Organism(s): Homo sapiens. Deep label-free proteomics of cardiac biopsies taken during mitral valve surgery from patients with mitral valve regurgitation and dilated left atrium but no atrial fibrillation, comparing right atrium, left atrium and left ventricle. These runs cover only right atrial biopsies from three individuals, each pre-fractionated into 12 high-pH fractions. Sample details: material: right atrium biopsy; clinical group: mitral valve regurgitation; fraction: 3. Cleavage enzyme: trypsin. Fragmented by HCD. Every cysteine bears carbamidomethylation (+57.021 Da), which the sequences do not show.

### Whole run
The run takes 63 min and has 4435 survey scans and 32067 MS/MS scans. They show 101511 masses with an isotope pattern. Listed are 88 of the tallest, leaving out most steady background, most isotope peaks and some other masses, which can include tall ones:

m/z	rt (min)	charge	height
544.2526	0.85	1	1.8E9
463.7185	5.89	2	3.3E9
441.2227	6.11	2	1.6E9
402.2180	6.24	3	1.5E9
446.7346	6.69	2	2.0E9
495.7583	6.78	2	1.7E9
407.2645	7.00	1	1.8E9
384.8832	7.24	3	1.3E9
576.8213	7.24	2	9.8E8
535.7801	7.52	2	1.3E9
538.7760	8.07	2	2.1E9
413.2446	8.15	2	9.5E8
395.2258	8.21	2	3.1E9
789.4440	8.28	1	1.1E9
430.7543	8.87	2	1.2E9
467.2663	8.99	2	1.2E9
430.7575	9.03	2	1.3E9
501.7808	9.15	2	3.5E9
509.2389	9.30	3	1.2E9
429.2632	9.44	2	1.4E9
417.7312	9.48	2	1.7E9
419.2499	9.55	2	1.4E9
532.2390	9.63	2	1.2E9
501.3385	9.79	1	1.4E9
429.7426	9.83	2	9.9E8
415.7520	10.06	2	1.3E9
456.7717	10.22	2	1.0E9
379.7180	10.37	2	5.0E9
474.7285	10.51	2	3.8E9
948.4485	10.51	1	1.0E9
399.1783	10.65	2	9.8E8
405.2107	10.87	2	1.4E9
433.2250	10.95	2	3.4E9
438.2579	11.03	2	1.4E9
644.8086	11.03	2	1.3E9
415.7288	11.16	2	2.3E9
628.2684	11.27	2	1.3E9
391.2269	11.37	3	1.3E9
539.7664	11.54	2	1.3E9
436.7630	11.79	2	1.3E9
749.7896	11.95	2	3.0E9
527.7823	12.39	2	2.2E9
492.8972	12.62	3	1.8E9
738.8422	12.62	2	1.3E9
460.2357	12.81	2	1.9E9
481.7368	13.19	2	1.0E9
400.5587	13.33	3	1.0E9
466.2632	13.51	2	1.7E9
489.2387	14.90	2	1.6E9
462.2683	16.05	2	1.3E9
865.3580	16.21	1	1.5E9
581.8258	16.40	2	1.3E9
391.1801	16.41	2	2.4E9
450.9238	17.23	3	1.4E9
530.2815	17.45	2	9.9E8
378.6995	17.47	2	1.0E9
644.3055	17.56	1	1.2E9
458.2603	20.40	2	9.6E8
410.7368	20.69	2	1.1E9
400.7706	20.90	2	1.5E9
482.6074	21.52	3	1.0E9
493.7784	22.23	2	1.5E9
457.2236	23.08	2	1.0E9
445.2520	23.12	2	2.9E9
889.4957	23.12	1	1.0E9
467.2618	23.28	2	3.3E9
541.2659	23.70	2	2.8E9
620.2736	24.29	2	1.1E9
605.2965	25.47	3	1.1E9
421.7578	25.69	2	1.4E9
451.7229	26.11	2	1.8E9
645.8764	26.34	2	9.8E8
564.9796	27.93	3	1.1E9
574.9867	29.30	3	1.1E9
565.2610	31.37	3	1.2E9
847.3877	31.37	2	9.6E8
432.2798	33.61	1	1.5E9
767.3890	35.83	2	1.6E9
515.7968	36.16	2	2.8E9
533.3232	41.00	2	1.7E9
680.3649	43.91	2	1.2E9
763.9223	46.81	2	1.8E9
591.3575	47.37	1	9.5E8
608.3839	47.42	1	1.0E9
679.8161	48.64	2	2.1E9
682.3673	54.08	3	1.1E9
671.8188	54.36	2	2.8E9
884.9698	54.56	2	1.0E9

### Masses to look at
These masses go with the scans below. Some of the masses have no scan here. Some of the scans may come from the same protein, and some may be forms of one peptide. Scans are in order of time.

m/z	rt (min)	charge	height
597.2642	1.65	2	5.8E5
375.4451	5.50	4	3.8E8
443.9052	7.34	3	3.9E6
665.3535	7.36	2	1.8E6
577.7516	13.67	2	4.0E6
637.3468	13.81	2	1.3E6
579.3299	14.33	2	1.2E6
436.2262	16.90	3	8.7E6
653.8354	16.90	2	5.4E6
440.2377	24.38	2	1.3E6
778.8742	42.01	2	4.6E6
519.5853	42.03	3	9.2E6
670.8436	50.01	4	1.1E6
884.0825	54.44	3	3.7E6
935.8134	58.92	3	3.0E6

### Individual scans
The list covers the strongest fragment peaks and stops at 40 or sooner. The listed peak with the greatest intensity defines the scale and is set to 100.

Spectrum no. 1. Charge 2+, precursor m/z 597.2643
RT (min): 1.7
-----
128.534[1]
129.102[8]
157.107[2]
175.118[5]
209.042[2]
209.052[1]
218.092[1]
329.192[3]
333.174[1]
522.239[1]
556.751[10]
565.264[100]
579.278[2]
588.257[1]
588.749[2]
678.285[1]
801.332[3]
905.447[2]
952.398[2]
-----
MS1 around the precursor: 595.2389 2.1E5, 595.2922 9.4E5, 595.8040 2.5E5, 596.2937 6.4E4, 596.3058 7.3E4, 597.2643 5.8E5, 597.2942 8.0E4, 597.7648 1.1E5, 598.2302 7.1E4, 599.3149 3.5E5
Rank 1: RQEEEEAM[Oxidation]R (prob. 0.90)
From: YTH domain-containing family protein 3 (YTHDF3, Q7Z739)
Peak annotations:
-----
128.534[1] n/a
129.102[8] n/a
157.107[2] y1-H2O
175.118[5] y1
209.042[2] n/a
209.052[1] n/a
218.092[1] n/a
329.192[3] y3-CH4SO
333.174[1] n/a
522.239[1] y4
556.751[10] n/a
565.264[100] precursor-CH4SO++
579.278[2] n/a
588.257[1] precursor-H2O++
588.749[2] precursor-NH3++
678.285[1] n/a
801.332[3] b6
905.447[2] n/a
952.398[2] n/a
-----

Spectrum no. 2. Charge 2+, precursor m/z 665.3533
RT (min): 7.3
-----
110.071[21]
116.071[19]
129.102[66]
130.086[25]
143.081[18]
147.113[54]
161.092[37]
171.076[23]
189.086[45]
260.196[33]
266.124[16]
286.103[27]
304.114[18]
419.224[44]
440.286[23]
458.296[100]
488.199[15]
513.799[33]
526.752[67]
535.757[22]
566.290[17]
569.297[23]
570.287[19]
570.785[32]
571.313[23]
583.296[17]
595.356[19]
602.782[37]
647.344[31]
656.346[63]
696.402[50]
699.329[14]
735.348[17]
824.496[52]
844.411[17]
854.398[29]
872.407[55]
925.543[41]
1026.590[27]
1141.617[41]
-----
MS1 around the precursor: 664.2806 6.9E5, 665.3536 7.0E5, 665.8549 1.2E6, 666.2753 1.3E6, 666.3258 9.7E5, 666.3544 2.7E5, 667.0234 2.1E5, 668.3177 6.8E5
Rank 1: STDTTKTHPTIK (prob. 0.99)
From: Transcription factor p65 (RELA, Q04206)
Peak annotations:
-----
110.071[21] imm H
116.071[19] n/a
129.102[66] y1-H2O
130.086[25] y1-NH3
143.081[18] n/a
147.113[54] y1
161.092[37] a2
171.076[23] b2-H2O
189.086[45] b2
260.196[33] y2
266.124[16] n/a
286.103[27] b3-H2O
304.114[18] b3
419.224[44] n/a
440.286[23] y4-H2O
458.296[100] y4
488.199[15] b5-H2O
513.799[33] y9++
526.752[67] b10-H2O++
535.757[22] b10++
566.290[17] n/a
569.297[23] n/a
570.287[19] n/a
570.785[32] n/a
571.313[23] y10++
583.296[17] b11-H2O++
595.356[19] y5
602.782[37] n/a
647.344[31] n/a
656.346[63] precursor-H2O++
696.402[50] y6
699.329[14] n/a
735.348[17] b7
824.496[52] y7
844.411[17] a8
854.398[29] b8-H2O
872.407[55] b8
925.543[41] y8
1026.590[27] y9
1141.617[41] y10
-----

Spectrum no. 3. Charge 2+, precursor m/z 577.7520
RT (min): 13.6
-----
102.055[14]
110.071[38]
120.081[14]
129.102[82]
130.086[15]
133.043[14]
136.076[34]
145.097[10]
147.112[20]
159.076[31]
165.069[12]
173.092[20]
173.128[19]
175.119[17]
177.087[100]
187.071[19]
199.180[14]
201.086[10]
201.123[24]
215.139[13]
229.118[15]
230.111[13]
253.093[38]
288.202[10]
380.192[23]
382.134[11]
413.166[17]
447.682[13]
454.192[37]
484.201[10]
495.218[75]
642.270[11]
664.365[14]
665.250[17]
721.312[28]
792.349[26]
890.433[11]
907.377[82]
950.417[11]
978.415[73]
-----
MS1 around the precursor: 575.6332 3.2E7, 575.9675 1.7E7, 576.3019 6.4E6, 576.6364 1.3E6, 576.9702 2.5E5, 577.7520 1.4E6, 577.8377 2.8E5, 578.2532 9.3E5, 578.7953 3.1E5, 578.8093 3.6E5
Rank 1: LEHDPEADATG (prob. 0.99)
From: Isoform 2 of Endoplasmic reticulum aminopeptidase 1 (ERAP1, Q9NZ08-2)
Peak annotations:
-----
102.055[14] imm E
110.071[38] imm H
120.081[14] n/a
129.102[82] n/a
130.086[15] n/a
133.043[14] n/a
136.076[34] n/a
145.097[10] internal AT-CO
147.112[20] n/a
159.076[31] y2-H2O
165.069[12] n/a
173.092[20] internal AT
173.128[19] n/a
175.119[17] n/a
177.087[100] y2
187.071[19] internal AD
199.180[14] n/a
201.086[10] internal EA
201.123[24] n/a
215.139[13] a2
229.118[15] n/a
230.111[13] y3-H2O
253.093[38] internal HD
288.202[10] n/a
380.192[23] b3
382.134[11] internal EHD
413.166[17] internal DPEA
447.682[13] y9-H2O++
454.192[37] b8++
484.201[10] internal PEADA
495.218[75] b4
642.270[11] y7-H2O
664.365[14] n/a
665.250[17] n/a
721.312[28] b6
792.349[26] b7
890.433[11] n/a
907.377[82] b8
950.417[11] a9
978.415[73] b9
-----

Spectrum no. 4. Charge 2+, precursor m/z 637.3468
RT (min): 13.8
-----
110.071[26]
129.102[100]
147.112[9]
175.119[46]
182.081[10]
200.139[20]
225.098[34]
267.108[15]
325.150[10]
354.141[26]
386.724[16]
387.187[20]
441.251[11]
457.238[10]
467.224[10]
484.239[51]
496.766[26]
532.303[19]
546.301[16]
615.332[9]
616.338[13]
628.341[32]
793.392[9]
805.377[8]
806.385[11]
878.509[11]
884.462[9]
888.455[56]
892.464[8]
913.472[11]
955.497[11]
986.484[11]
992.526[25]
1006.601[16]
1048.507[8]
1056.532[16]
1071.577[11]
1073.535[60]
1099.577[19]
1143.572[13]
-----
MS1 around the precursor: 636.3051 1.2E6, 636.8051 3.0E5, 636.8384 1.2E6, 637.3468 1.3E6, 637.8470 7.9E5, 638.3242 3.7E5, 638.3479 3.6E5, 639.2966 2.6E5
Rank 1: LSTAEREQALR (prob. 0.90)
From: Coiled-coil domain-containing protein 22 (CCDC22, O60826)
Peak annotations:
-----
110.071[26] n/a
129.102[100] n/a
147.112[9] n/a
175.119[46] y1
182.081[10] n/a
200.139[20] n/a
225.098[34] n/a
267.108[15] n/a
325.150[10] n/a
354.141[26] n/a
386.724[16] y6++
387.187[20] n/a
441.251[11] n/a
457.238[10] n/a
467.224[10] n/a
484.239[51] b5-H2O
496.766[26] n/a
532.303[19] n/a
546.301[16] n/a
615.332[9] n/a
616.338[13] y5
628.341[32] precursor-H2O++
793.392[9] n/a
805.377[8] n/a
806.385[11] n/a
878.509[11] n/a
884.462[9] y7-NH3
888.455[56] n/a
892.464[8] n/a
913.472[11] n/a
955.497[11] y8-NH3
986.484[11] b9
992.526[25] n/a
1006.601[16] n/a
1048.507[8] n/a
1056.532[16] y9-NH3
1071.577[11] a10
1073.535[60] n/a
1099.577[19] b10
1143.572[13] y10-NH3
-----
Further peaks fit a co-eluting peptide: SHELPSHPPPSS, charge 2, m/z 636.30; its peaks: b2 225.098, b3 354.141, y4 387.187, b4 467.224, y8 805.377

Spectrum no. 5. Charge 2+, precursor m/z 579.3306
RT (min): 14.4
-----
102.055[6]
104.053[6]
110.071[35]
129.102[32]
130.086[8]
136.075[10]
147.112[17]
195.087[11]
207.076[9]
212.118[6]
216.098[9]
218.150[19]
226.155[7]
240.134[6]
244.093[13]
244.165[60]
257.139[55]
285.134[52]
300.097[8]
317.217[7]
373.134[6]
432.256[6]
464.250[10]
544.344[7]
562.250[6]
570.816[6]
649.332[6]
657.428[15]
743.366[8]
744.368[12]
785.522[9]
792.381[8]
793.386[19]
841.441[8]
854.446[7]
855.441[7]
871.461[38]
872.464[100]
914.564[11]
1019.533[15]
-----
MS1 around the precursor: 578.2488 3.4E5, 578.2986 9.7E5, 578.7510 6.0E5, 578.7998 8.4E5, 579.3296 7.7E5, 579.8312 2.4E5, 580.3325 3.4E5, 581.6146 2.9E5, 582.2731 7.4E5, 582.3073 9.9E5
Rank 1: NEEKLQVVAK (prob. 0.99)
From: Inactive hydroxysteroid dehydrogenase-like protein 1 (HSDL1, Q3SXM5)
Peak annotations:
-----
102.055[6] imm E
104.053[6] n/a
110.071[35] n/a
129.102[32] y1-H2O
130.086[8] y1-NH3
136.075[10] n/a
147.112[17] y1
195.087[11] n/a
207.076[9] n/a
212.118[6] n/a
216.098[9] a2
218.150[19] y2
226.155[7] n/a
240.134[6] n/a
244.093[13] b2
244.165[60] n/a
257.139[55] n/a
285.134[52] n/a
300.097[8] n/a
317.217[7] y3
373.134[6] b3
432.256[6] n/a
464.250[10] n/a
544.344[7] y5
562.250[6] n/a
570.816[6] precursor-NH3++
649.332[6] n/a
657.428[15] y6
743.366[8] n/a
744.368[12] n/a
785.522[9] y7
792.381[8] n/a
793.386[19] n/a
841.441[8] b7
854.446[7] n/a
855.441[7] n/a
871.461[38] n/a
872.464[100] n/a
914.564[11] y8
1019.533[15] n/a
-----

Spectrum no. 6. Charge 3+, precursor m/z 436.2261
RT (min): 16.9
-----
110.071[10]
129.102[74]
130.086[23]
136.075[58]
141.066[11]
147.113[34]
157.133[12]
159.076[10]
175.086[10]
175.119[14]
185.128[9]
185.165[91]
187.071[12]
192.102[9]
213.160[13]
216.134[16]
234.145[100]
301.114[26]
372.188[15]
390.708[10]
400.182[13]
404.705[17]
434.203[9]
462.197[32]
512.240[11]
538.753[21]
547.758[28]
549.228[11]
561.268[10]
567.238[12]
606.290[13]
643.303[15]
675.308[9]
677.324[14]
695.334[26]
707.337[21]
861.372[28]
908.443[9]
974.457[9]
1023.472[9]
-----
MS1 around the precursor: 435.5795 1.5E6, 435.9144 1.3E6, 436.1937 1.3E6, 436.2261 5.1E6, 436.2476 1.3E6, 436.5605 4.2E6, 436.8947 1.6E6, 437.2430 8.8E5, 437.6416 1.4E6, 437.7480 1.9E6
Rank 1: VIADNVKDW[Dioxidation]SK (prob. 0.90)
From: Triosephosphate isomerase (TPI1, P60174)
Peak annotations:
-----
110.071[10] n/a
129.102[74] y1-H2O
130.086[23] y1-NH3
136.075[58] n/a
141.066[11] n/a
147.113[34] y1
157.133[12] internal IA-CO
159.076[10] internal AD-CO
175.086[10] n/a
175.119[14] n/a
185.128[9] internal IA
185.165[91] a2
187.071[12] internal AD
192.102[9] n/a
213.160[13] b2
216.134[16] y2-H2O
234.145[100] y2
301.114[26] internal ADN
372.188[15] n/a
390.708[10] n/a
400.182[13] internal ADNV
404.705[17] n/a
434.203[9] y3-H2O
462.197[32] internal KDW[Dioxidation]
512.240[11] y8++
538.753[21] y9-H2O++
547.758[28] y9++
549.228[11] y4-H2O
561.268[10] internal VKDW[Dioxidation]
567.238[12] y4
606.290[13] n/a
643.303[15] n/a
675.308[9] n/a
677.324[14] y5-H2O
695.334[26] y5
707.337[21] n/a
861.372[28] n/a
908.443[9] y7
974.457[9] n/a
1023.472[9] y8
-----

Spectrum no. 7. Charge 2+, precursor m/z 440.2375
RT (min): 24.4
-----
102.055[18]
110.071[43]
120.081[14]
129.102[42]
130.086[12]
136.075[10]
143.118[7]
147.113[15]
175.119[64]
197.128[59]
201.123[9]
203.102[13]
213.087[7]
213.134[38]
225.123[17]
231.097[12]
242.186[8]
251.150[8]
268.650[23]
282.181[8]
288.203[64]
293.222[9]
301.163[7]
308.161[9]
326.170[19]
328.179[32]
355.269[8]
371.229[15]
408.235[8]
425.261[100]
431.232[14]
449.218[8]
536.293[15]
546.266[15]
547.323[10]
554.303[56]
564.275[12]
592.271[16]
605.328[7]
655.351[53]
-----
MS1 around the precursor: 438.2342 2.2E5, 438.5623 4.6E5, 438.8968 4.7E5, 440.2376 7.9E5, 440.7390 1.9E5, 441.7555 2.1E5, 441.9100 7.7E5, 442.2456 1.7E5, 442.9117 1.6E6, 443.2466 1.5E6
Rank 1: [Gln->pyro-Glu]-QLTEHLR (prob. 0.99)
From: Coiled-coil domain-containing protein 22 (CCDC22, O60826) (or a close relative)
Peak annotations:
-----
102.055[18] imm E
110.071[43] imm H
120.081[14] n/a
129.102[42] n/a
130.086[12] n/a
136.075[10] n/a
143.118[7] n/a
147.113[15] n/a
175.119[64] y1
197.128[59] a2
201.123[9] n/a
203.102[13] internal TE-CO
213.087[7] internal TE-H2O
213.134[38] n/a
225.123[17] b2
231.097[12] internal TE
242.186[8] n/a
251.150[8] internal HL
268.650[23] y4-H2O++
282.181[8] n/a
288.203[64] y2
293.222[9] n/a
301.163[7] n/a
308.161[9] b3-H2O
326.170[19] b3
328.179[32] y5++
355.269[8] n/a
371.229[15] n/a
408.235[8] y3-NH3
425.261[100] y3
431.232[14] precursor-H2O++
449.218[8] n/a
536.293[15] y4-H2O
546.266[15] n/a
547.323[10] n/a
554.303[56] y4
564.275[12] a5
592.271[16] b5
605.328[7] n/a
655.351[53] y5
-----

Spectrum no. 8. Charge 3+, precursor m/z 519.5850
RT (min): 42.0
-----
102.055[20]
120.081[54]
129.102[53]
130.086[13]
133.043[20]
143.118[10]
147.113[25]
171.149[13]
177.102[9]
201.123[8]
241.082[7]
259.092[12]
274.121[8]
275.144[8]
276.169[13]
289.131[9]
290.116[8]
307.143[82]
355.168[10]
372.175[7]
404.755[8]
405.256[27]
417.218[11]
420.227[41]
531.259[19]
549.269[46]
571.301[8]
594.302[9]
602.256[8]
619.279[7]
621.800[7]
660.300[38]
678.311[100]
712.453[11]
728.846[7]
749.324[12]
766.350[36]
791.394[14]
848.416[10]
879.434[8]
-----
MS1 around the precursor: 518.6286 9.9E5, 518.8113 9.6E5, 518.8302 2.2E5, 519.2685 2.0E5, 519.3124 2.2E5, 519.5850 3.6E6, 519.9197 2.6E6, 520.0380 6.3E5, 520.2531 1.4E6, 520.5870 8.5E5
Rank 1: FKGFNDGLEELCK (prob. 0.99)
From: Exocyst complex component 7 (EXOC7, Q9UPT5)
Peak annotations:
-----
102.055[20] imm E
120.081[54] imm F
129.102[53] y1-H2O
130.086[13] y1-NH3
133.043[20] imm C(cam)
143.118[10] n/a
147.113[25] y1
171.149[13] n/a
177.102[9] n/a
201.123[8] n/a
241.082[7] internal EE-H2O
259.092[12] internal EE
274.121[8] internal LC
275.144[8] n/a
276.169[13] b2
289.131[9] y2-H2O
290.116[8] y2-NH3
307.143[82] y2
355.168[10] b6++
372.175[7] internal LEE
404.755[8] n/a
405.256[27] n/a
417.218[11] n/a
420.227[41] y3
531.259[19] y4-H2O
549.269[46] y4
571.301[8] n/a
594.302[9] b5
602.256[8] n/a
619.279[7] n/a
621.800[7] n/a
660.300[38] y5-H2O
678.311[100] y5
712.453[11] n/a
728.846[7] n/a
749.324[12] b7-NH3
766.350[36] b7
791.394[14] y6
848.416[10] y7
879.434[8] b8
-----

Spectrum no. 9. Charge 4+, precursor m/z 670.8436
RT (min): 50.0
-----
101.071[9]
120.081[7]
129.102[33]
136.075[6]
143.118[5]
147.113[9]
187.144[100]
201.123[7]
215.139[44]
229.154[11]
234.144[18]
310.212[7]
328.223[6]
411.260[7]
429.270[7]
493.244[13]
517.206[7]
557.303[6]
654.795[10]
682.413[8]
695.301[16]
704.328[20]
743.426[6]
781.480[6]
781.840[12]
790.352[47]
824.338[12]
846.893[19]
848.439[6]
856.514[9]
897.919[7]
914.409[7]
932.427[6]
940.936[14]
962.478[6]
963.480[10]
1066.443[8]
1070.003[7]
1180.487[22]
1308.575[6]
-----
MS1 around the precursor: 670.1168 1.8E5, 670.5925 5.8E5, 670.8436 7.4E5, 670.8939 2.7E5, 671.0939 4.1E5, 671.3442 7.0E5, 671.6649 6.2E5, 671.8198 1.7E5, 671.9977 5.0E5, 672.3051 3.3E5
Rank 1: TILTLTGVSTLGDVKNNQESDCVSK via the M+1 peak (prob. 0.99)
From: Glycerol-3-phosphate phosphatase (PGP, A6NDG6)
Peak annotations:
-----
101.071[9] imm Q
120.081[7] n/a
129.102[33] y1-H2O
136.075[6] n/a
143.118[5] n/a
147.113[9] y1
187.144[100] a2
201.123[7] n/a
215.139[44] b2
229.154[11] n/a
234.144[18] y2
310.212[7] b3-H2O
328.223[6] b3
411.260[7] b4-H2O
429.270[7] b4
493.244[13] y4
517.206[7] n/a
557.303[6] n/a
654.795[10] y11++
682.413[8] b7-H2O
695.301[16] y6
704.328[20] y12++
743.426[6] n/a
781.480[6] b8-H2O
781.840[12] y14-NH3++
790.352[47] y14++
824.338[12] y7
846.893[19] y15++
848.439[6] n/a
856.514[9] n/a
897.919[7] n/a
914.409[7] n/a
932.427[6] y17-NH3++
940.936[14] y17++
962.478[6] n/a
963.480[10] n/a
1066.443[8] y9
1070.003[7] n/a
1180.487[22] y10
1308.575[6] y11
-----

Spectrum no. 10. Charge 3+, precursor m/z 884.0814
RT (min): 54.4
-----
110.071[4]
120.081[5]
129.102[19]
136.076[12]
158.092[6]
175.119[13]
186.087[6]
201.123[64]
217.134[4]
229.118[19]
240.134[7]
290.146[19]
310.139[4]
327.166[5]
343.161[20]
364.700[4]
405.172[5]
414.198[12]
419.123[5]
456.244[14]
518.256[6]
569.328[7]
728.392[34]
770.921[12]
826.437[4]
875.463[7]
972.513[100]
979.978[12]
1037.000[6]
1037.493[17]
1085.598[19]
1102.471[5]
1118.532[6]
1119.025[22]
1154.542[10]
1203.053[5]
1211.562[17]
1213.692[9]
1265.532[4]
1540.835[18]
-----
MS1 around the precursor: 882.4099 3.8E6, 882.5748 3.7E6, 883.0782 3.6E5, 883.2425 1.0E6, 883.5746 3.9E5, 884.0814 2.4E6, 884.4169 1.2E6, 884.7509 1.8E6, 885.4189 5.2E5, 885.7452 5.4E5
Rank 1: DINAYN[Deamidated]CEEPTEKLPFPIIDDR (prob. 0.98)
From: Peroxiredoxin-6 (PRDX6, P30041)
Peak annotations:
-----
110.071[4] n/a
120.081[5] imm F
129.102[19] n/a
136.076[12] imm Y
158.092[6] y1-NH3
175.119[13] y1
186.087[6] internal NA
201.123[64] a2
217.134[4] n/a
229.118[19] b2
240.134[7] n/a
290.146[19] y2
310.139[4] n/a
327.166[5] n/a
343.161[20] b3
364.700[4] y6++
405.172[5] y3
414.198[12] b4
419.123[5] internal CEE
456.244[14] internal PTEK
518.256[6] y4
569.328[7] internal PTEKL
728.392[34] y6
770.921[12] y13++
826.437[4] y14-H2O++
875.463[7] y7
972.513[100] y8
979.978[12] y16++
1037.000[6] n/a
1037.493[17] y17++
1085.598[19] y9
1102.471[5] n/a
1118.532[6] n/a
1119.025[22] y18++
1154.542[10] y19++
1203.053[5] y20-NH3++
1211.562[17] y20++
1213.692[9] y10
1265.532[4] n/a
1540.835[18] y13
-----

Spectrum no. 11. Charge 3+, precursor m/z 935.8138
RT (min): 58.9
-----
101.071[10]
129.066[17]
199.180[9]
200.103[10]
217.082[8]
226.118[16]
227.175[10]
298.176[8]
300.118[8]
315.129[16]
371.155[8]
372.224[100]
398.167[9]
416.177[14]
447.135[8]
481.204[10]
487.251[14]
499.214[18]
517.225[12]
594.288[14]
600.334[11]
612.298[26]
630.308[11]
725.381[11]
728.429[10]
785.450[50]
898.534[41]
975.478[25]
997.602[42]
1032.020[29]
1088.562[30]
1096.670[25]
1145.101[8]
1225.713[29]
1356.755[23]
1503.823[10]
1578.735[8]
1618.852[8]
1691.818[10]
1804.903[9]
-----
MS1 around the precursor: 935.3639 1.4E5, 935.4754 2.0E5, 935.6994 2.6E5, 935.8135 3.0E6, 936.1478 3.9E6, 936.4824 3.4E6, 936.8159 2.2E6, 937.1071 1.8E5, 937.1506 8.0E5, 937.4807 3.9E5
Rank 1: GAADTTIILSDEDFMEVVLGKLDPQK (prob. 0.99)
From: Peroxisomal multifunctional enzyme type 2 (HSD17B4, P51659)
Peak annotations:
-----
101.071[10] a2
129.066[17] b2
199.180[9] internal II-CO
200.103[10] b3
217.082[8] internal DT
226.118[16] internal PQ
227.175[10] internal II
298.176[8] n/a
300.118[8] n/a
315.129[16] b4
371.155[8] n/a
372.224[100] y3
398.167[9] b5-H2O
416.177[14] b5
447.135[8] internal SDED
481.204[10] n/a
487.251[14] y4
499.214[18] b6-H2O
517.225[12] b6
594.288[14] n/a
600.334[11] y5
612.298[26] b7-H2O
630.308[11] b7
725.381[11] b8-H2O
728.429[10] y6
785.450[50] y7
898.534[41] y8
975.478[25] y17++
997.602[42] y9
1032.020[29] y18++
1088.562[30] y19++
1096.670[25] y10
1145.101[8] y20++
1225.713[29] y11
1356.755[23] y12
1503.823[10] y13
1578.735[8] n/a
1618.852[8] y14
1691.818[10] n/a
1804.903[9] n/a
-----

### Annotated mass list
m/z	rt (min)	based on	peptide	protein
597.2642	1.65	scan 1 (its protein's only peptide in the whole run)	RQEEEEAM[Oxidation]R	YTHDF3 (rests on one peptide)
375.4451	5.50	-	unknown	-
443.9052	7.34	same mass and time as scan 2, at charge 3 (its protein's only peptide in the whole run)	STDTTKTHPTIK	RELA (rests on one peptide)
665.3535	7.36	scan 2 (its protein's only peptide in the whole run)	STDTTKTHPTIK	RELA (rests on one peptide)
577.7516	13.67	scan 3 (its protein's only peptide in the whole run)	LEHDPEADATG	ERAP1 (rests on one peptide)
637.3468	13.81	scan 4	LSTAEREQALR	CCDC22
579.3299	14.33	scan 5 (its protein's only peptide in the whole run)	NEEKLQVVAK	HSDL1 (rests on one peptide)
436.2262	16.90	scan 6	VIADNVKDW[Dioxidation]SK	TPI1
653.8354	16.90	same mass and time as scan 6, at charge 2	VIADNVKDW[Dioxidation]SK	TPI1
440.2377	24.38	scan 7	[Gln->pyro-Glu]-QLTEHLR	CCDC22 (or a close relative)
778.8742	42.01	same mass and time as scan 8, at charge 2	FKGFNDGLEELCK	EXOC7
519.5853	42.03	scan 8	FKGFNDGLEELCK	EXOC7
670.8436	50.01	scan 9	TILTLTGVSTLGDVKNNQESDCVSK via the M+1 peak	PGP
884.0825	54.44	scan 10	DINAYN[Deamidated]CEEPTEKLPFPIIDDR	PRDX6
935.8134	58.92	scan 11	GAADTTIILSDEDFMEVVLGKLDPQK	HSD17B4

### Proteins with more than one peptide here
- Scans 4 and 7: 2 peptides of Coiled-coil domain-containing protein 22 (CCDC22, O60826). These scans cover residues 251-257 and 374-384 of its 627 residues. 1 of the peptides could also come from a close relative.